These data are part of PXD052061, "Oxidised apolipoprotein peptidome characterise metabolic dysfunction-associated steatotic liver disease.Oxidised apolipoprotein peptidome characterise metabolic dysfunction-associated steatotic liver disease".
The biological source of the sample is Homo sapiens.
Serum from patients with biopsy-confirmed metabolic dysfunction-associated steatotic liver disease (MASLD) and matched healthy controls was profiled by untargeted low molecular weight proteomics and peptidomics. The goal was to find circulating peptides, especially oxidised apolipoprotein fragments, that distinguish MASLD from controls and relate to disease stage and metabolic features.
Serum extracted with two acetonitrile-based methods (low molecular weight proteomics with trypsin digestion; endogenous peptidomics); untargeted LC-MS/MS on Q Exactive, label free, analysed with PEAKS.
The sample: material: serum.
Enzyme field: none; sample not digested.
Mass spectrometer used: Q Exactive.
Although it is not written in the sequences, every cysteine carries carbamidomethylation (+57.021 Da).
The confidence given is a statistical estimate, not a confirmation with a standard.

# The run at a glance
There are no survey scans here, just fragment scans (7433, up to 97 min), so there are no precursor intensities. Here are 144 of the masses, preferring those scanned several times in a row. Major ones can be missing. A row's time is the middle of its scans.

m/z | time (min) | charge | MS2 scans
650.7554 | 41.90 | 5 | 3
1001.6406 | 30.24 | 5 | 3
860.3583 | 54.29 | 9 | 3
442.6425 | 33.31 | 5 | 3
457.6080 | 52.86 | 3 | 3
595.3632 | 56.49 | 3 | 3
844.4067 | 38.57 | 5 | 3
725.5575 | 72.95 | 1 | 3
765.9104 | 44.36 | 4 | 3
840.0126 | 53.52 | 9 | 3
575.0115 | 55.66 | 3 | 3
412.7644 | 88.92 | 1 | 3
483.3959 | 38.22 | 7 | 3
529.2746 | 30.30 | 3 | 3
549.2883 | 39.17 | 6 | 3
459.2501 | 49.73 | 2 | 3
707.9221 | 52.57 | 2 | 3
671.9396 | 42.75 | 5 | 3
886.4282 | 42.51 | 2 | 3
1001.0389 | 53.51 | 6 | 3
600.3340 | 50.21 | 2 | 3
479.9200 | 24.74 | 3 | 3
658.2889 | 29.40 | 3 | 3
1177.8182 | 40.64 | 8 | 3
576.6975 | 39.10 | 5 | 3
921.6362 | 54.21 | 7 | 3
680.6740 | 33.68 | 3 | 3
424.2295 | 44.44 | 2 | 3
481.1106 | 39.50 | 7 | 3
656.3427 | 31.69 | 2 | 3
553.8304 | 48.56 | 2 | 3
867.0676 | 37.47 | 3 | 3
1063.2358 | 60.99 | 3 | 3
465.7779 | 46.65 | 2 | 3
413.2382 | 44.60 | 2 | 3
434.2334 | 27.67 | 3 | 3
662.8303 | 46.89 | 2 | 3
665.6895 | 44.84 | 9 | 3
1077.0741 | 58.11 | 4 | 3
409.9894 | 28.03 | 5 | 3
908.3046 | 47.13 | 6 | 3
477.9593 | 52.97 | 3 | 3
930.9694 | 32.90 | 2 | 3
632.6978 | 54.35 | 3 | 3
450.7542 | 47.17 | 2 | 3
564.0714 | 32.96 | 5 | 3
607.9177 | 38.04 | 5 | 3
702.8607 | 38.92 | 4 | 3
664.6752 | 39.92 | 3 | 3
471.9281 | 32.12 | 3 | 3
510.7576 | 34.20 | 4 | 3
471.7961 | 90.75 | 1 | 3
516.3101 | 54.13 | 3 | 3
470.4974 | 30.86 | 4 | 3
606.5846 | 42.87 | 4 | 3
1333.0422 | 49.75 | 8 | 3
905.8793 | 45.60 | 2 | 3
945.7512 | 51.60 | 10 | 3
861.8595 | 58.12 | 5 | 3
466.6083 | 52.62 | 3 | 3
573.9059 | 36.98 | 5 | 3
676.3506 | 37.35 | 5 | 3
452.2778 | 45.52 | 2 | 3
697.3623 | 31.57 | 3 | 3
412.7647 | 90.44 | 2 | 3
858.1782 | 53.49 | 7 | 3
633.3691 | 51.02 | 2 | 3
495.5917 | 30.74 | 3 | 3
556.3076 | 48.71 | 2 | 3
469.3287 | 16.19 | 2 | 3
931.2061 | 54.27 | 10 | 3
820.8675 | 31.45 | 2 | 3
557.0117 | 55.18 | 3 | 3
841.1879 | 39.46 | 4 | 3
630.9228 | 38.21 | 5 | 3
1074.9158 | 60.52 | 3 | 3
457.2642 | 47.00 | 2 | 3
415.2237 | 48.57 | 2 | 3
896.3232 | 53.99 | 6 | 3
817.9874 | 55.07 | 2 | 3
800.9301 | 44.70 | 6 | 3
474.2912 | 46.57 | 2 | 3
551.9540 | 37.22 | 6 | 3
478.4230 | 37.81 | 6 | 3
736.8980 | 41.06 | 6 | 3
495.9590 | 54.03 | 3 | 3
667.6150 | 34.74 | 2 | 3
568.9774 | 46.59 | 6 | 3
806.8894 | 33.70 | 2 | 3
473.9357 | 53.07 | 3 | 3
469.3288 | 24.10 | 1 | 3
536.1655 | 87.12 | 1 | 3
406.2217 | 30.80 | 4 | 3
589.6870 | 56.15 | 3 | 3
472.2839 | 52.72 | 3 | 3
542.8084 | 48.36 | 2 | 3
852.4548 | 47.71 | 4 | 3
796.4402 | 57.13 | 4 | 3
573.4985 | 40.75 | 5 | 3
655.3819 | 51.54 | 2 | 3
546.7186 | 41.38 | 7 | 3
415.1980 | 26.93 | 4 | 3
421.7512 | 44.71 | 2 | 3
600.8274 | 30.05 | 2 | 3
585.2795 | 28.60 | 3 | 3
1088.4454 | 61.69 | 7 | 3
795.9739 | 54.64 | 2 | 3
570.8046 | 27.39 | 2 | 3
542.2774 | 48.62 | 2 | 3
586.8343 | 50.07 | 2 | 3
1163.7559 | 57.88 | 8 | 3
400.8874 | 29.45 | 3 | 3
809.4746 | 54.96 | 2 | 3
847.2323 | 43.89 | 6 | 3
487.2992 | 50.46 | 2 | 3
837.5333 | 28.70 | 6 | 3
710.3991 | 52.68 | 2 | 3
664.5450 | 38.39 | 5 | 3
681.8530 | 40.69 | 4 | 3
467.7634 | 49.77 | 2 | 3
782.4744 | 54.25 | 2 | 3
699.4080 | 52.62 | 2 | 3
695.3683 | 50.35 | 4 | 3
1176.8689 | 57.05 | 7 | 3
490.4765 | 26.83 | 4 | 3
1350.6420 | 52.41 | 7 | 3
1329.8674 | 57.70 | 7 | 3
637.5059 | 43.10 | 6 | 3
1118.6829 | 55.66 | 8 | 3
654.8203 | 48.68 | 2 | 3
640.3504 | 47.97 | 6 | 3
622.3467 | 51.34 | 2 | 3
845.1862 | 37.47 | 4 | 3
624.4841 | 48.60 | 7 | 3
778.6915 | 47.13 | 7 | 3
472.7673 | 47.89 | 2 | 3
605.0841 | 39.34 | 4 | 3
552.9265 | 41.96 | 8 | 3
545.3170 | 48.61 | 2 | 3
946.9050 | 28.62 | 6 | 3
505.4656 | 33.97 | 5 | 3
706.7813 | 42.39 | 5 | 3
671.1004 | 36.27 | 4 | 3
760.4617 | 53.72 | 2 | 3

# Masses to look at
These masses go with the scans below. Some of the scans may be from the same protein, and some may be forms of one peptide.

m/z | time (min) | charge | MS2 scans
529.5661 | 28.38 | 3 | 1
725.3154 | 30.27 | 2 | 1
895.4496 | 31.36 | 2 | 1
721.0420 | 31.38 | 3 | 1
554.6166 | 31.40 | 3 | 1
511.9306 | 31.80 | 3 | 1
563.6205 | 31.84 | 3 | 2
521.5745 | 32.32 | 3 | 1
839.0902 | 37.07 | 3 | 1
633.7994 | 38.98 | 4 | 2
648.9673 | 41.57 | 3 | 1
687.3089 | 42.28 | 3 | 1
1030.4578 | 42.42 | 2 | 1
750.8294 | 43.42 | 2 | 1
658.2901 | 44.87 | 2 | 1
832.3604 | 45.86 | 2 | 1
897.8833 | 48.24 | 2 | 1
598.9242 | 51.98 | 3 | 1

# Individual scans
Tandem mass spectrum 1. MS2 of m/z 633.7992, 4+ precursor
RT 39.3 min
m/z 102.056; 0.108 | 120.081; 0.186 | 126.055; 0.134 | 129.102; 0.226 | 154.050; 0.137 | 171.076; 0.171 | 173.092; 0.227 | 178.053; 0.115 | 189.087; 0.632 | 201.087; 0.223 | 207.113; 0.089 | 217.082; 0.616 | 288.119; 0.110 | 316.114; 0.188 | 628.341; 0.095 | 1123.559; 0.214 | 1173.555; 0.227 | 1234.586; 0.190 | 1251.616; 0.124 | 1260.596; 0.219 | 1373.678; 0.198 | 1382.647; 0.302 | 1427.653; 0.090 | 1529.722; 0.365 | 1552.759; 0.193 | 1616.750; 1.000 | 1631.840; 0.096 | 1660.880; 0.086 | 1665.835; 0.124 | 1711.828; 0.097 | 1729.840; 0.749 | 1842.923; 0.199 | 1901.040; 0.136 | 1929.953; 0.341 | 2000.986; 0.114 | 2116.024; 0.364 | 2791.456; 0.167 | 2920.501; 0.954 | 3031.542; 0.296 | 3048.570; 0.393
Explained peaks: 628.341 y6, 1123.559 y10, 1251.616 y11 +Q, 1382.647 y12 +M, 1529.722 y13 +F, 1616.750 y14 +S, 1729.840 y15 +L, 1842.923 y16 +L, 1929.953 y17 +S, 2000.986 y18 +A, 2116.024 y19 +D, 217.082 b2 +SE, 288.119 b3 +A, 173.092 y2-H2O, 1234.586 y11-NH3, 1552.759 y14-CH4SO, 1665.835 y15-CH4SO, 1711.828 y15-H2O, 189.087 a2, 201.087 int EA, 316.114 int AED, 102.056 Imm-E, 120.081 Imm-F
Hits:
  SEAEDASLLSFMQGYM[Oxidation]KHATKTA (confident)
Source protein: Apolipoprotein C-III (APOC3, P02656)

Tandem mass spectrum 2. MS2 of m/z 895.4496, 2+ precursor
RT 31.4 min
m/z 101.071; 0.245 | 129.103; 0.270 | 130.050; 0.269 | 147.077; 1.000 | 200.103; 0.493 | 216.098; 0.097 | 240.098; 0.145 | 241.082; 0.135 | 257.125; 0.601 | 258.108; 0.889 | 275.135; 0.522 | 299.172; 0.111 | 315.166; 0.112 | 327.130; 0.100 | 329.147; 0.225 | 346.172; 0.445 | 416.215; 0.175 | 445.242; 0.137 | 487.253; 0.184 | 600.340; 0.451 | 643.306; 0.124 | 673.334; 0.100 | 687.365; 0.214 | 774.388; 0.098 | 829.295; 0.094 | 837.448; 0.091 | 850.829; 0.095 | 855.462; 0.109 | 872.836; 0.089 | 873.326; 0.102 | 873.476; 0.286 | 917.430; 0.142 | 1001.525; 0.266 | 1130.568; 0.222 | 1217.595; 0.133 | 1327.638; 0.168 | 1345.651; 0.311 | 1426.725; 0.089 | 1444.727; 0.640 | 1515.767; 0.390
Explained peaks: 147.077 y1 +Q, 275.135 y2 +Q, 346.172 y3 +A, 445.242 y4 +V, 917.430 y8, 416.215 b4, 487.253 b5 +A, 600.340 b6 +L, 687.365 b7 +S, 774.388 b8 +S, 873.476 b9 +V, 1001.525 b10 +Q, 1130.568 b11 +E, 1217.595 b12 +S, 1345.651 b13 +Q, 673.334 b13++, 1444.727 b14 +V, 1515.767 b15 +A, 130.050 y1-NH3, 257.125 y2-H2O, 258.108 y2-NH3, 329.147 y3-NH3, 643.306 y6-NH3, 855.462 b9-H2O, 1327.638 b13-H2O, 1426.725 b14-H2O, 200.103 int AQ, 216.098 int SQ, 299.172 int QVA, 315.166 int AKD, 101.071 Imm-Q
Hits:
  TAKDALSSVQESQVAQQ (confident)
Source protein: Apolipoprotein C-III (APOC3, P02656)

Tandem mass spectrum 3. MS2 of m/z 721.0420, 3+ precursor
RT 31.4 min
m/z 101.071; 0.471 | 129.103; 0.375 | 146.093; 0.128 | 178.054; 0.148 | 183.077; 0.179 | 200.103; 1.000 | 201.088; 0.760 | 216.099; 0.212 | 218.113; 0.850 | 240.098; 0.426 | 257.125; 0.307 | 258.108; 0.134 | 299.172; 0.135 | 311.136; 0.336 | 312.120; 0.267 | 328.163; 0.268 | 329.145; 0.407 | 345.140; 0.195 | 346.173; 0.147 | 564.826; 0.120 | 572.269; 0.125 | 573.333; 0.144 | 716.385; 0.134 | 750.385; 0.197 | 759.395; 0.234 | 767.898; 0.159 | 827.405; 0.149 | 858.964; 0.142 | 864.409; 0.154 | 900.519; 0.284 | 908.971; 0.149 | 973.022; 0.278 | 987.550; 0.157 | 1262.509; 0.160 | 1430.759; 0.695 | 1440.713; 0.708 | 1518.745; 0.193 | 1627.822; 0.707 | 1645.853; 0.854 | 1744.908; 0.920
Explained peaks: 218.113 y2 +QA, 346.173 y3 +Q, 716.385 b7, 900.519 b9 +AL, 987.550 b10 +S, 1430.759 b14, 759.395 b15++ +S, 1645.853 b16 +Q, 1744.908 b17 +V, 200.103 y2-H2O, 201.088 y2-NH3, 328.163 y3-H2O, 329.145 y3-NH3, 750.385 b15-H2O++, 1627.822 b16-H2O, 216.099 int SQ, 240.098 int QE-H2O, 257.125 int QQ, 258.108 int QE, 299.172 int QVA, 345.140 int QES, 101.071 Imm-Q
Hits:
  ATKTAKDALSSVQESQVAQQA (probable)
Source protein: Apolipoprotein C-III (APOC3, P02656)

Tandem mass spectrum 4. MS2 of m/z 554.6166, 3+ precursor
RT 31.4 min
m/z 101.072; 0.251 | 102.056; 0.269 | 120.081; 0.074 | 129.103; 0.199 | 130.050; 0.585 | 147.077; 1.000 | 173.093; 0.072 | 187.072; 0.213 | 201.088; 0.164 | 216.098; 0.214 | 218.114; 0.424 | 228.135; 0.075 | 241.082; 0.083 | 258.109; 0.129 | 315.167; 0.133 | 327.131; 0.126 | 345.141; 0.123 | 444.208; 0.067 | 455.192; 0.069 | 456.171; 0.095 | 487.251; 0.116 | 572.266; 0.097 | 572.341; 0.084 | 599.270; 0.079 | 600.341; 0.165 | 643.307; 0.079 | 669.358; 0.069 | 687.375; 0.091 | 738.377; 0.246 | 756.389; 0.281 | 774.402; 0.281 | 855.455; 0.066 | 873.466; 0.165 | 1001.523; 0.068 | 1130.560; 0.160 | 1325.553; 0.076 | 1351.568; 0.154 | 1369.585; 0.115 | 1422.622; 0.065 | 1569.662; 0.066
Relative to scan 2, this peptide measures about 128.06 Da lighter. Recurring here: that scan's b5, b6, b7, b8, b9, b10, b11 and y1. Shifted by that mass: scan 2's y3 to 218.114 (y2 here).
Explained peaks: 147.077 y1 +Q, 218.114 y2 +A, 173.093 b2 +TA, 487.251 b5 +KDA, 600.341 b6 +L, 687.375 b7 +S, 774.402 b8 +S, 873.466 b9 +V, 1001.523 b10 +Q, 1130.560 b11 +E, 130.050 y1-NH3, 201.088 y2-NH3, 643.307 y6-H2O, 669.358 b7-H2O, 756.389 b8-H2O, 855.455 b9-H2O, 572.341 a6, 187.072 int DA, 216.098 int SQ, 228.135 int VQ, 258.109 int QE, 315.167 int AKD, 327.131 int QES-H2O, 345.141 int QES, 444.208 int SVQE, 101.072 Imm-Q, 102.056 Imm-E
Hits:
  TAKDALSSVQESQVAQ (confident)
Source protein: Apolipoprotein C-III (APOC3, P02656)

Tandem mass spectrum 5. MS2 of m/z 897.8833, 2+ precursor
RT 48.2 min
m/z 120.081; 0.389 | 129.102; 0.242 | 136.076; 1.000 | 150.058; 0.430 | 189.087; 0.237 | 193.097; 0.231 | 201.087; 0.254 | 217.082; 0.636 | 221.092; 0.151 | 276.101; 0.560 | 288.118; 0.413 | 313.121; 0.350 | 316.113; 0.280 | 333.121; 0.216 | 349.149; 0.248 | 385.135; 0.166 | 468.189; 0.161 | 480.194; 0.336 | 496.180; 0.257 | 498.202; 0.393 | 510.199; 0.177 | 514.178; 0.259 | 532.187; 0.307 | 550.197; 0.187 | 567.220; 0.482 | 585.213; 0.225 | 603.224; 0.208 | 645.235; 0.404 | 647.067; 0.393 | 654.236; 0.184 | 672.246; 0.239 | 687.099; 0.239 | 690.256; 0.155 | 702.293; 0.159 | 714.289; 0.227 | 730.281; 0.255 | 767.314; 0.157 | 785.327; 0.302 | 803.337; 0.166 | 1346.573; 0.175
Compared with scan 1, this peptide measures about 737.42 Da lighter. Shared peaks include that scan's b2 and b3. Shifted by that mass: scan 1's y12 to 645.235 (y5 here).
Explained peaks: 150.058 y1 +M, 313.121 y2 +Y, 498.202 y4 +QG, 645.235 y5 +M[Oxidation], 217.082 b2 +SE, 288.118 b3 +A, 532.187 b5 +ED, 603.224 b6 +A, 690.256 b7 +S, 803.337 b8 +L, 480.194 y4-H2O, 514.178 b5-H2O, 585.213 b6-H2O, 672.246 b7-H2O, 785.327 b8-H2O, 189.087 a2, 193.097 int GY-CO, 201.087 int EA, 221.092 int GY, 276.101 int M[Oxidation]Q, 316.113 int AED, 333.121 int M[Oxidation]QG, 349.149 int QGY, 510.199 int SFM[Oxidation]Q, 120.081 Imm-F, 136.076 Imm-Y
Hits:
  SEAEDASLLSFM[Oxidation]QGYM (confident)
Source protein: Apolipoprotein C-III (APOC3, P02656)

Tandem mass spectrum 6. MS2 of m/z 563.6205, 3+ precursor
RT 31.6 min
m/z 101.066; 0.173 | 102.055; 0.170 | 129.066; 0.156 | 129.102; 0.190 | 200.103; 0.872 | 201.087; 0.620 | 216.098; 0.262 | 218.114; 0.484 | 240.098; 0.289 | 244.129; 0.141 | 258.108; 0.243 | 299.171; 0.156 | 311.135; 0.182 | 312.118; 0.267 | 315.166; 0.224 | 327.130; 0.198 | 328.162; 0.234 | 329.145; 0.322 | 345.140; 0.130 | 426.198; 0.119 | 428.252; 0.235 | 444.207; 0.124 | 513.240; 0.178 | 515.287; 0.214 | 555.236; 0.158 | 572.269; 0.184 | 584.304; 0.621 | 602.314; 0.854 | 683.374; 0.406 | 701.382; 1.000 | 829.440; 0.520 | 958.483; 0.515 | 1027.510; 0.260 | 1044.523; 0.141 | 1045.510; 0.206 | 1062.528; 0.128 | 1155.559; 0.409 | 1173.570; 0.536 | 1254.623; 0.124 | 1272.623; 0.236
Relative to scan 3, the neutral mass is about 472.26 Da lighter. Shared peaks include scan 3's y2. Moved by the same mass: that scan's b9 to 428.252 (b4 here), b10 to 515.287 (b5 here), b14 to 958.483 (b9 here), b16 to 1173.570 (b11 here).
Explained peaks: 218.114 y2 +QA, 244.129 b2 +KD, 315.166 b3 +A, 428.252 b4 +L, 515.287 b5 +S, 602.314 b6 +S, 701.382 b7 +V, 829.440 b8 +Q, 958.483 b9 +E, 1045.510 b10 +S, 1173.570 b11 +Q, 200.103 y2-H2O, 201.087 y2-NH3, 328.162 y3-H2O, 329.145 y3-NH3, 584.304 b6-H2O, 683.374 b7-H2O, 1027.510 b10-H2O, 1155.559 b11-H2O, 1254.623 b12-H2O, 216.098 int SQ, 240.098 int QE-H2O, 258.108 int QE, 299.171 int QVA, 327.130 int QES-H2O, 345.140 int QES, 444.207 int SVQE, 102.055 Imm-E
Hits:
  KDALSSVQESQVAQQA (confident)
Source protein: Apolipoprotein C-III (APOC3, P02656)

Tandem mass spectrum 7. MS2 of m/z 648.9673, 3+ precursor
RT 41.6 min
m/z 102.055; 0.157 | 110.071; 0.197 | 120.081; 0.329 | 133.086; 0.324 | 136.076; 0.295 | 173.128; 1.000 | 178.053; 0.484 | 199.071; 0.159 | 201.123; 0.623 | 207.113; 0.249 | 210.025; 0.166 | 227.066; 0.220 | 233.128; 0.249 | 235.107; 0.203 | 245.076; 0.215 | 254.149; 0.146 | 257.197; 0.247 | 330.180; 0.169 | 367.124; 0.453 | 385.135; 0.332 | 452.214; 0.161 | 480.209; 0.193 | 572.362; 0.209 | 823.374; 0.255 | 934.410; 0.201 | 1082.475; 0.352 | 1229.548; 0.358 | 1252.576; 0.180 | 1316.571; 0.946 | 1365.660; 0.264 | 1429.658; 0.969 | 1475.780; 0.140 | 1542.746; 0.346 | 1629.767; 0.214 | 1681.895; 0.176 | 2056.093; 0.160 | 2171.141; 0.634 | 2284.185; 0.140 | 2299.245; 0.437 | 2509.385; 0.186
Explained peaks: 823.374 y7, 1082.475 y9 +MQ, 1229.548 y10 +F, 1316.571 y11 +S, 1429.658 y12 +L, 1542.746 y13 +L, 1629.767 y14 +S, 245.076 b2 +ED, 934.410 y8-NH3, 1252.576 y11-CH4SO, 1365.660 y12-CH4SO, 227.066 b2-H2O, 385.135 b4-H2O, 102.055 a1, 173.128 int SL-CO, 201.123 int SL, 207.113 int SF-CO, 235.107 int SF, 110.071 Imm-H, 120.081 Imm-F, 136.076 Imm-Y
Hits:
  EDASLLSFMQGYM[Oxidation]KHAT (confident)
Source protein: Apolipoprotein C-III (APOC3, P02656)

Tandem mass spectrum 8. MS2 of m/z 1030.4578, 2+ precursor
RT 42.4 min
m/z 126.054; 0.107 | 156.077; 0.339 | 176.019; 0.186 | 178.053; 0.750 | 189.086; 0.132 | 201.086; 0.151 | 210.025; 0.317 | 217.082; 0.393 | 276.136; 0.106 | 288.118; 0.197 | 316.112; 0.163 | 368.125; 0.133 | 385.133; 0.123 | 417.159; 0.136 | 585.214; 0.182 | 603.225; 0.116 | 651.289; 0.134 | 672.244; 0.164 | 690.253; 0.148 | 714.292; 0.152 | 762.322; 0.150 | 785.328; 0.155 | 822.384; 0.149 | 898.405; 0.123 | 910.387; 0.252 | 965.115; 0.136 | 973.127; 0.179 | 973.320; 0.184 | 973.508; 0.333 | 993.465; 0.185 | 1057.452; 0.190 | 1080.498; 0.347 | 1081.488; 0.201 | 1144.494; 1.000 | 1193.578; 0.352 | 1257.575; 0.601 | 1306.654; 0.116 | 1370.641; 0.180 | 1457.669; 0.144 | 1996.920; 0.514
Compared with scan 5, this peptide measures about 265.15 Da heavier. Recurring here: scan 5's b2, b3, b6 and b7. Shifted by that mass: scan 5's y5 to 910.387 (y7 here).
Explained peaks: 156.077 y1 +H, 651.289 y5, 910.387 y7 +MQ, 1057.452 y8 +F, 1144.494 y9 +S, 1257.575 y10 +L, 1370.641 y11 +L, 1457.669 y12 +S, 822.384 y14++ +DA, 217.082 b2 +SE, 288.118 b3 +A, 417.159 b4 +E, 603.225 b6 +DA, 690.253 b7 +S, 762.322 y6-NH3, 1193.578 y10-CH4SO, 1306.654 y11-CH4SO, 585.214 b6-H2O, 672.244 b7-H2O, 785.328 b8-H2O, 898.405 b9-H2O, 189.086 a2, 201.086 int EA, 276.136 int M[Oxidation]K, 316.112 int AED, 368.125 int GYM[Oxidation]
Hits:
  SEAEDASLLSFMQGYM[Oxidation]KH (confident)
Source protein: Apolipoprotein C-III (APOC3, P02656)

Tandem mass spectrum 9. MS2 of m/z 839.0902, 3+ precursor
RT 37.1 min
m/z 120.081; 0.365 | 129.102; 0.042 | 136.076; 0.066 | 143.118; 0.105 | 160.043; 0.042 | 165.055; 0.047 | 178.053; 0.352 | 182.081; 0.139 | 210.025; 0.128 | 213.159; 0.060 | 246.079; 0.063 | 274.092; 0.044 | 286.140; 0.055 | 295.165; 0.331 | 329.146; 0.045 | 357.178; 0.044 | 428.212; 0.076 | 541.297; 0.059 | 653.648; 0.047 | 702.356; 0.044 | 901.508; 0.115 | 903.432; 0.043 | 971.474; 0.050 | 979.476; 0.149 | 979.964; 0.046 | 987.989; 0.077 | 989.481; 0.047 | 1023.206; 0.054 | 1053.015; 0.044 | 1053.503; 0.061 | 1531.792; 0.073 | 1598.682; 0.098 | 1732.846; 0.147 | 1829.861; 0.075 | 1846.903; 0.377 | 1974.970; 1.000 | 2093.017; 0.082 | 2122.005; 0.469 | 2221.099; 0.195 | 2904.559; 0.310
Explained peaks: 182.081 y1 +Y, 295.165 y2 +L, 286.140 b3 +AVD, 357.178 b4 +A, 428.212 b5 +A, 541.297 b6 +L, 702.356 b13++, 1531.792 b14 +Q, 1732.846 b16 +SN, 1846.903 b17 +N, 1974.970 b18 +Q, 987.989 b18++, 2122.005 b19 +F, 2221.099 b20 +V, 1829.861 b17-NH3, 979.476 b18-NH3++, 1053.015 b19-NH3++, 143.118 a2, 213.159 int VL, 120.081 Imm-F, 136.076 Imm-Y
Hits:
  AVDAALKKYNSQNQSNNQFVLY (confident)
Source protein: Kininogen-1 (KNG1, P01042)

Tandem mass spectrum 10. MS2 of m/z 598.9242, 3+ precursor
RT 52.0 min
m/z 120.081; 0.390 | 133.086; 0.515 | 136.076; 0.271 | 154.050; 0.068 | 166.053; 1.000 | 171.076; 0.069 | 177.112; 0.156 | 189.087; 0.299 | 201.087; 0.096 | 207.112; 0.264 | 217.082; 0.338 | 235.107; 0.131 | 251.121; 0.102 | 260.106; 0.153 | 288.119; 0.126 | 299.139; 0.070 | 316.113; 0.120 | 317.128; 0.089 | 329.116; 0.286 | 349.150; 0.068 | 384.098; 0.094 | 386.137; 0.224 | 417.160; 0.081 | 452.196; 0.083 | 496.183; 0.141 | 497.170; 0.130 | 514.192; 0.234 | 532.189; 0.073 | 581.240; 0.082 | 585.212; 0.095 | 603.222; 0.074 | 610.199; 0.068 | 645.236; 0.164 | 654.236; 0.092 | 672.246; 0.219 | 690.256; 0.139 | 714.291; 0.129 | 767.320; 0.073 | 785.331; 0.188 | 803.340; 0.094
Same neutral mass as scan 5, in a different charge state, but 4 min later. A modification may sit on another residue here, which would move the fragments between the two sites. Recurring here: scan 5's b2, b3, b5, b6, b7, b8 and y5.
Explained peaks: 166.053 y1 +M[Oxidation], 329.116 y2 +Y, 386.137 y3 +G, 514.192 y4 +Q, 645.236 y5 +M, 217.082 b2 +SE, 288.119 b3 +A, 417.160 b4 +E, 532.189 b5 +D, 603.222 b6 +A, 690.256 b7 +S, 803.340 b8 +L, 496.183 y4-H2O, 497.170 y4-NH3, 581.240 y5-CH4SO, 585.212 b6-H2O, 672.246 b7-H2O, 785.331 b8-H2O, 189.087 a2, 201.087 int EA, 207.112 int SF-CO, 235.107 int SF, 260.106 int MQ, 316.113 int AED, 317.128 int MQG, 349.150 int QGY, 120.081 Imm-F, 136.076 Imm-Y
Hits:
  SEAEDASLLSFMQGYM[Oxidation] (confident)
Source protein: Apolipoprotein C-III (APOC3, P02656)

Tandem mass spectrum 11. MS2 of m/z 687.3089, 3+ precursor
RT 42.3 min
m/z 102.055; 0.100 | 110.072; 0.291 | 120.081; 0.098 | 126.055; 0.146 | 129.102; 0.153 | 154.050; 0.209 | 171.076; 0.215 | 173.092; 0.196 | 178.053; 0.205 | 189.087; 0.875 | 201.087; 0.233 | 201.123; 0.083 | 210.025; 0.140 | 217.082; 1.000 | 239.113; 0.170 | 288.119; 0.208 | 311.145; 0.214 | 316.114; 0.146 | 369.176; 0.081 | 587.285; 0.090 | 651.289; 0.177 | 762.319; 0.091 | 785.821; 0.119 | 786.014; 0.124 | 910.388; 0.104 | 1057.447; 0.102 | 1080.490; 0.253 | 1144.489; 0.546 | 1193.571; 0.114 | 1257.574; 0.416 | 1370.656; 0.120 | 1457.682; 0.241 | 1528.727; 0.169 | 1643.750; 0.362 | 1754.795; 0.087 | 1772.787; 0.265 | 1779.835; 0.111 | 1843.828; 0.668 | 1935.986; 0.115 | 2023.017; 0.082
Same neutral mass as scan 8, in a different charge state and at about the same time. Shared peaks include that scan's b3, y5, y7, y8, y9, y10, y11 and y12.
Explained peaks: 651.289 y5, 910.388 y7 +MQ, 1057.447 y8 +F, 1144.489 y9 +S, 1257.574 y10 +L, 1370.656 y11 +L, 1457.682 y12 +S, 1528.727 y13 +A, 1643.750 y14 +D, 1772.787 y15 +E, 1843.828 y16 +A, 217.082 b2 +SE, 288.119 b3 +A, 762.319 y6-NH3, 1080.490 y9-CH4SO, 1193.571 y10-CH4SO, 1754.795 y15-H2O, 1779.835 y16-CH4SO, 189.087 a2, 173.092 int EA-CO, 201.087 int EA, 201.123 int SL, 316.114 int AED, 102.055 Imm-E, 110.072 Imm-H, 120.081 Imm-F
Hits:
  SEAEDASLLSFMQGYM[Oxidation]KH (confident)
Source protein: Apolipoprotein C-III (APOC3, P02656)

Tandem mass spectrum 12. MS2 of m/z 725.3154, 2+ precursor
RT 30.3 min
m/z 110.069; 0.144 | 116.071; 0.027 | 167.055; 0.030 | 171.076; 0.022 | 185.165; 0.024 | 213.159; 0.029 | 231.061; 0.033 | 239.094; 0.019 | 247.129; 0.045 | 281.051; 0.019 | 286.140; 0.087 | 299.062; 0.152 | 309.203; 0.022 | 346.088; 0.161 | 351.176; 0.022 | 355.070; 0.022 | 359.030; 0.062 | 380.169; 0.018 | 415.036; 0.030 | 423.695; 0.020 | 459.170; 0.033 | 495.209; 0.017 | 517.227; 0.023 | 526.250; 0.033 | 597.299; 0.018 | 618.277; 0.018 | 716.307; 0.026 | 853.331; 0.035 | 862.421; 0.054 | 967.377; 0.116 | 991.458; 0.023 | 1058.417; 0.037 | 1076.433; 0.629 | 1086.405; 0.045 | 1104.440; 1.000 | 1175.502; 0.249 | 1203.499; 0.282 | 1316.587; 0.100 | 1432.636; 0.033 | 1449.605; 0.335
Explained peaks: 247.129 y2 +LD, 597.299 y6, 862.421 y8 +HQ, 991.458 y9 +E, 231.061 b2 +DD, 346.088 b3 +D, 459.170 b4 +L, 853.331 b7 +EHQ, 967.377 b9 +GG, 1104.440 b10 +H, 1203.499 b11 +V, 1316.587 b12 +L, 1076.433 a10, 1175.502 a11, 716.307 parent-H2O++, 185.165 int VL-CO, 213.159 int VL, 351.176 int GGHV, 380.169 int HQGG, 110.069 Imm-H
Hits:
  DDDLEHQGGHVLD (confident)
Source protein: Kininogen-1 (KNG1, P01042)

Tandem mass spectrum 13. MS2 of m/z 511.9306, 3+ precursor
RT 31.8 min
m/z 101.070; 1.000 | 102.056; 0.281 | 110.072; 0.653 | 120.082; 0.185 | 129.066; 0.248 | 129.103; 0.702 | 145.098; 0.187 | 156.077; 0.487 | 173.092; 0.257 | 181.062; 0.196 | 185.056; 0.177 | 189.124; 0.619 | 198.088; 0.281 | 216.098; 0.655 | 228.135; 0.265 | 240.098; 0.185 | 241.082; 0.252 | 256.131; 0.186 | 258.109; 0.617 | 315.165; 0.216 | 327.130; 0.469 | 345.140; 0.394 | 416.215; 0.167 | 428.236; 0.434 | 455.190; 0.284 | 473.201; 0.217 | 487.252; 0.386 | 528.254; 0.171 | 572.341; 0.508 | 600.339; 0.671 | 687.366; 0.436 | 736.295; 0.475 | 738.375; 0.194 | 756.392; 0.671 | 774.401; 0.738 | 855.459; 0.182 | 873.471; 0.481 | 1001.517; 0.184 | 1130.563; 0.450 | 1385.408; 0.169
Compared with scan 4, this peptide measures about 128.06 Da lighter. The peaks in common include that scan's b2, b5, b6, b7, b8, b9 and b11.
Explained peaks: 189.124 y2 +VA, 173.092 b2 +TA, 416.215 b4 +KD, 487.252 b5 +A, 600.339 b6 +L, 687.366 b7 +S, 774.401 b8 +S, 873.471 b9 +V, 1130.563 b11 +QE, 756.392 b8-H2O, 855.459 b9-H2O, 428.236 b9-H2O++, 145.098 a2, 572.341 a6, 315.165 int AKD, 327.130 int QES-H2O, 345.140 int QES, 473.201 int QESQ, 101.070 Imm-Q, 102.056 Imm-E
Hits:
  TAKDALSSVQESQVA (confident)
Source protein: Apolipoprotein C-III (APOC3, P02656)

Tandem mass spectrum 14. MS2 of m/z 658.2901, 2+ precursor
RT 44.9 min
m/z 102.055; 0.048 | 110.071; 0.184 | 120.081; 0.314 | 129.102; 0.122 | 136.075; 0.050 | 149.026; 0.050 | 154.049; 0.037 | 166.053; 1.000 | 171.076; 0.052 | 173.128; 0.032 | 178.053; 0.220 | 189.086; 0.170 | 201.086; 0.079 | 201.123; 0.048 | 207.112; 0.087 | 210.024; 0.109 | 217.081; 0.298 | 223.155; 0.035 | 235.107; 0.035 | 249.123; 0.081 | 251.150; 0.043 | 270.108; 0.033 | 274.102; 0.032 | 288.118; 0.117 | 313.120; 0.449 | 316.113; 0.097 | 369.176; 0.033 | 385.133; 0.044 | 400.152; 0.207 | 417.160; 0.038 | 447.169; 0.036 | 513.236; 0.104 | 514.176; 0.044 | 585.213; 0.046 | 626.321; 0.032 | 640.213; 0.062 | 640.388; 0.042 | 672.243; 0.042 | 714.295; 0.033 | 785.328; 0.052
Relative to scan 10, the neutral mass is about 479.19 Da lighter. Shared peaks include scan 10's b2, b3, b4 and y1.
Explained peaks: 166.053 y1 +M[Oxidation], 313.120 y2 +F, 400.152 y3 +S, 513.236 y4 +L, 626.321 y5 +L, 217.081 b2 +SE, 288.118 b3 +A, 417.160 b4 +E, 249.123 y2-CH4SO, 270.108 b3-H2O, 514.176 b5-H2O, 585.213 b6-H2O, 672.243 b7-H2O, 785.328 b8-H2O, 189.086 a2, 173.128 int SL-CO, 201.086 int EA, 201.123 int SL, 207.112 int SF-CO, 235.107 int SF, 274.102 int DAS, 316.113 int AED, 102.055 Imm-E, 120.081 Imm-F
Hits:
  SEAEDASLLSFM[Oxidation] (confident)
Source protein: Apolipoprotein C-III (APOC3, P02656)

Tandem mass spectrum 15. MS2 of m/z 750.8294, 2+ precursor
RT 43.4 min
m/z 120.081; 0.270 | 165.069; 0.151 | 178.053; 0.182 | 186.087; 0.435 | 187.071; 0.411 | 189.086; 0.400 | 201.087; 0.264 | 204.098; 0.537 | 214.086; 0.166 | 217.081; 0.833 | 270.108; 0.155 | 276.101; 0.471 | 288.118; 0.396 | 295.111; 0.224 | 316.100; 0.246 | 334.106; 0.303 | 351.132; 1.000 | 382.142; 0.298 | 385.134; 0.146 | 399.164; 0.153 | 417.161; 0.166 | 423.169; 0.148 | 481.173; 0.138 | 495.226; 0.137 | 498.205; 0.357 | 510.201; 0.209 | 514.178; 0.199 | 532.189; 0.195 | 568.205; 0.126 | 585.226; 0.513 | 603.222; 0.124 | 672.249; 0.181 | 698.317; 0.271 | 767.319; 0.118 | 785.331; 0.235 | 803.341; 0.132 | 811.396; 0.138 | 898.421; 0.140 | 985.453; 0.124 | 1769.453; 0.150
Against scan 14, the neutral mass is about 185.08 Da heavier. Recurring here: scan 14's b2, b3 and b4. Shifted by that mass: scan 14's y1 to 351.132 (y3 here), y2 to 498.205 (y4 here), y3 to 585.226 (y5 here), y4 to 698.317 (y6 here), y5 to 811.396 (y7 here).
Explained peaks: 204.098 y2 +QG, 351.132 y3 +M[Oxidation], 498.205 y4 +F, 585.226 y5 +S, 698.317 y6 +L, 811.396 y7 +L, 217.081 b2 +SE, 288.118 b3 +A, 417.161 b4 +E, 532.189 b5 +D, 603.222 b6 +A, 803.341 b8 +SL, 186.087 y2-H2O, 187.071 y2-NH3, 334.106 y3-NH3, 481.173 y4-NH3, 568.205 y5-NH3, 270.108 b3-H2O, 514.178 b5-H2O, 672.249 b7-H2O, 785.331 b8-H2O, 985.453 b10-H2O, 189.086 a2, 201.087 int EA, 276.101 int M[Oxidation]Q, 295.111 int FM[Oxidation], 382.142 int SFM[Oxidation], 423.169 int FM[Oxidation]Q, 495.226 int LSFM[Oxidation], 510.201 int SFM[Oxidation]Q, 120.081 Imm-F
Hits:
  SEAEDASLLSFM[Oxidation]QG (confident)
Source protein: Apolipoprotein C-III (APOC3, P02656)

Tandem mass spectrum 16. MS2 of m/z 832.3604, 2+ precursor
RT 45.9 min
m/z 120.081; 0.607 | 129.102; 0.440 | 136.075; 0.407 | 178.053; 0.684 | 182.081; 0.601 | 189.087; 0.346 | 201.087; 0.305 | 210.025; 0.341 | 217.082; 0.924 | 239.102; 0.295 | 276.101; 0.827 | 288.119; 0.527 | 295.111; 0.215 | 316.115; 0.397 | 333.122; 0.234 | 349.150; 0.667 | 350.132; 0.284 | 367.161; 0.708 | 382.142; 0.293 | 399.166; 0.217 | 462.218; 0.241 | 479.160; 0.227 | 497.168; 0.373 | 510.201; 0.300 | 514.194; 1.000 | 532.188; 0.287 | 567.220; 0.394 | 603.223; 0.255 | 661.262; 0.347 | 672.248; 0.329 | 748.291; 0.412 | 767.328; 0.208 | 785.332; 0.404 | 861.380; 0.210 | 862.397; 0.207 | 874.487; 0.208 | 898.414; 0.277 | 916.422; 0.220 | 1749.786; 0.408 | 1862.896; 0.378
Relative to scan 10, the neutral mass is about 131.04 Da lighter. Shared peaks include that scan's b2, b3, b5 and b6. Moved by the same mass: that scan's y5 to 514.194 (y4 here).
Explained peaks: 182.081 y1 +Y, 239.102 y2 +G, 367.161 y3 +Q, 514.194 y4 +M[Oxidation], 661.262 y5 +F, 748.291 y6 +S, 861.380 y7 +L, 217.082 b2 +SE, 288.119 b3 +A, 532.188 b5 +ED, 603.223 b6 +A, 916.422 b9 +SLL, 349.150 y3-H2O, 350.132 y3-NH3, 497.168 y4-NH3, 672.248 b7-H2O, 785.332 b8-H2O, 898.414 b9-H2O, 189.087 a2, 201.087 int EA, 276.101 int M[Oxidation]Q, 295.111 int FM[Oxidation], 316.115 int AED, 333.122 int M[Oxidation]QG, 382.142 int SFM[Oxidation], 510.201 int SFM[Oxidation]Q, 120.081 Imm-F, 136.075 Imm-Y
Hits:
  SEAEDASLLSFM[Oxidation]QGY (confident)
Source protein: Apolipoprotein C-III (APOC3, P02656)

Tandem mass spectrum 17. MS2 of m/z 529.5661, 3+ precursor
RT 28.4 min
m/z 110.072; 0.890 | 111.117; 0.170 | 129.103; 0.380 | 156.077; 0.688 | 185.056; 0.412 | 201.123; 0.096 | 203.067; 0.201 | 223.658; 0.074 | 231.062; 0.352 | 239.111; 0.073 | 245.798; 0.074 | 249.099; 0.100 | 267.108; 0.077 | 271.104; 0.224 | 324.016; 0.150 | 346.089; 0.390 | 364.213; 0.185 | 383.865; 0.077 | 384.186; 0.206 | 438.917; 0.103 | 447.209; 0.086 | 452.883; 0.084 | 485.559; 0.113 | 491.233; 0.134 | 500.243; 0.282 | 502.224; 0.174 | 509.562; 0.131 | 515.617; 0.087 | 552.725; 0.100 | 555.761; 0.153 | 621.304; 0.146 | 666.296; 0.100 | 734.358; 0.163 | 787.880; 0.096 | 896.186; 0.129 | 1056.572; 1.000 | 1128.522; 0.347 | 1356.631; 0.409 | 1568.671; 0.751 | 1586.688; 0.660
Compared with scan 12, the neutral mass is about 137.06 Da heavier. Recurring here: scan 12's b2 and b3. Moved by the same mass: that scan's y2 to 384.186 (y3 here), y6 to 734.358 (y7 here), y9 to 1128.522 (y10 here).
Explained peaks: 156.077 y1 +H, 271.104 y2 +D, 384.186 y3 +L, 734.358 y7, 500.243 y9++ +HQ, 1128.522 y10 +E, 621.304 y11++ +L, 1356.631 y12 +D, 452.883 y12+++, 231.062 b2 +DD, 346.089 b3 +D, 552.725 b10++, 491.233 y9-H2O++, 555.761 y10-H2O++, 203.067 a2, 1586.688 parent, 249.099 int EH-H2O, 267.108 int EH, 110.072 Imm-H
Hits:
  DDDLEHQGGHVLDH (confident)
Source protein: Kininogen-1 (KNG1, P01042)

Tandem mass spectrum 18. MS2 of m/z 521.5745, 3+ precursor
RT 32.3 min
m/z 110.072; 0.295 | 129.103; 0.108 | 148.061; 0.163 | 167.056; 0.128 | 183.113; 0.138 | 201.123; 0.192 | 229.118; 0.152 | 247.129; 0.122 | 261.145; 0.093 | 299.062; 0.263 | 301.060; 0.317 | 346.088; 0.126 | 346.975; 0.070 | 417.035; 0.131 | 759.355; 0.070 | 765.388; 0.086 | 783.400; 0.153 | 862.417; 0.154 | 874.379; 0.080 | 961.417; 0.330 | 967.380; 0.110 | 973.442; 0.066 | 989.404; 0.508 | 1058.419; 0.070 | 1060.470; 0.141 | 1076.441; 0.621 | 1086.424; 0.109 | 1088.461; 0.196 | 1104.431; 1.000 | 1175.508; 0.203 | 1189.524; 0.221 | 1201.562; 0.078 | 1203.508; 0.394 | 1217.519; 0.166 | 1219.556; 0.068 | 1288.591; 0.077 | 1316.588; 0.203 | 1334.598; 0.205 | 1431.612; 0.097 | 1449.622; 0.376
Compared with scan 12, the neutral mass is about 113.09 Da heavier. Shared peaks include that scan's y2 and y8. Moved by the same mass: that scan's b10 to 1217.519 (b11 here), b11 to 1316.588 (b12 here).
Explained peaks: 247.129 y2 +LD, 862.417 y8, 1334.598 y12, 1449.622 y13 +D, 229.118 b2 +LD, 1217.519 b11, 1316.588 b12 +V, 973.442 y9-H2O, 1201.562 y11-H2O, 1431.612 y13-H2O, 201.123 a2, 1189.524 a11, 1288.591 a12, 346.088 int DDD, 110.072 Imm-H
Hits:
  LDDDLEHQGGHVLD (probable)
Source protein: Kininogen-1 (KNG1, P01042)

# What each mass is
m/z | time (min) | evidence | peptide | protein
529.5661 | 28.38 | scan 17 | DDDLEHQGGHVLDH | KNG1
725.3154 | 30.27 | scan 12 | DDDLEHQGGHVLD | KNG1
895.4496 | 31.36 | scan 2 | TAKDALSSVQESQVAQQ | APOC3
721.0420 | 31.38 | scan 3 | ATKTAKDALSSVQESQVAQQA | APOC3
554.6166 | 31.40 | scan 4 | TAKDALSSVQESQVAQ | APOC3
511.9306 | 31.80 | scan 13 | TAKDALSSVQESQVA | APOC3
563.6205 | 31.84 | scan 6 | KDALSSVQESQVAQQA | APOC3
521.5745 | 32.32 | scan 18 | LDDDLEHQGGHVLD | KNG1
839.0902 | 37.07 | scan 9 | AVDAALKKYNSQNQSNNQFVLY | KNG1
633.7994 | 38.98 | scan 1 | SEAEDASLLSFMQGYM[Oxidation]KHATKTA | APOC3
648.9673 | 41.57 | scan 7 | EDASLLSFMQGYM[Oxidation]KHAT | APOC3
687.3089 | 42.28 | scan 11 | SEAEDASLLSFMQGYM[Oxidation]KH | APOC3
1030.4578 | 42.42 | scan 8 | SEAEDASLLSFMQGYM[Oxidation]KH | APOC3
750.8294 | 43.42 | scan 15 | SEAEDASLLSFM[Oxidation]QG | APOC3
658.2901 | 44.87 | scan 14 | SEAEDASLLSFM[Oxidation] | APOC3
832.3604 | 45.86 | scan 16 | SEAEDASLLSFM[Oxidation]QGY | APOC3
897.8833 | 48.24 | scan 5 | SEAEDASLLSFM[Oxidation]QGYM | APOC3
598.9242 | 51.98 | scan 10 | SEAEDASLLSFMQGYM[Oxidation] | APOC3

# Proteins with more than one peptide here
- Scans 1, 2, 3, 4, 5, 6, 7, 8, 10, 11, 13, 14, 15 and 16: 12 peptides of Apolipoprotein C-III (APOC3, P02656). These scans cover residues 21-59 of its 99 residues.
- Scans 9, 12, 17 and 18: 4 peptides of Kininogen-1 (KNG1, P01042). These scans cover residues 36-57 and 479-493 of its 644 residues.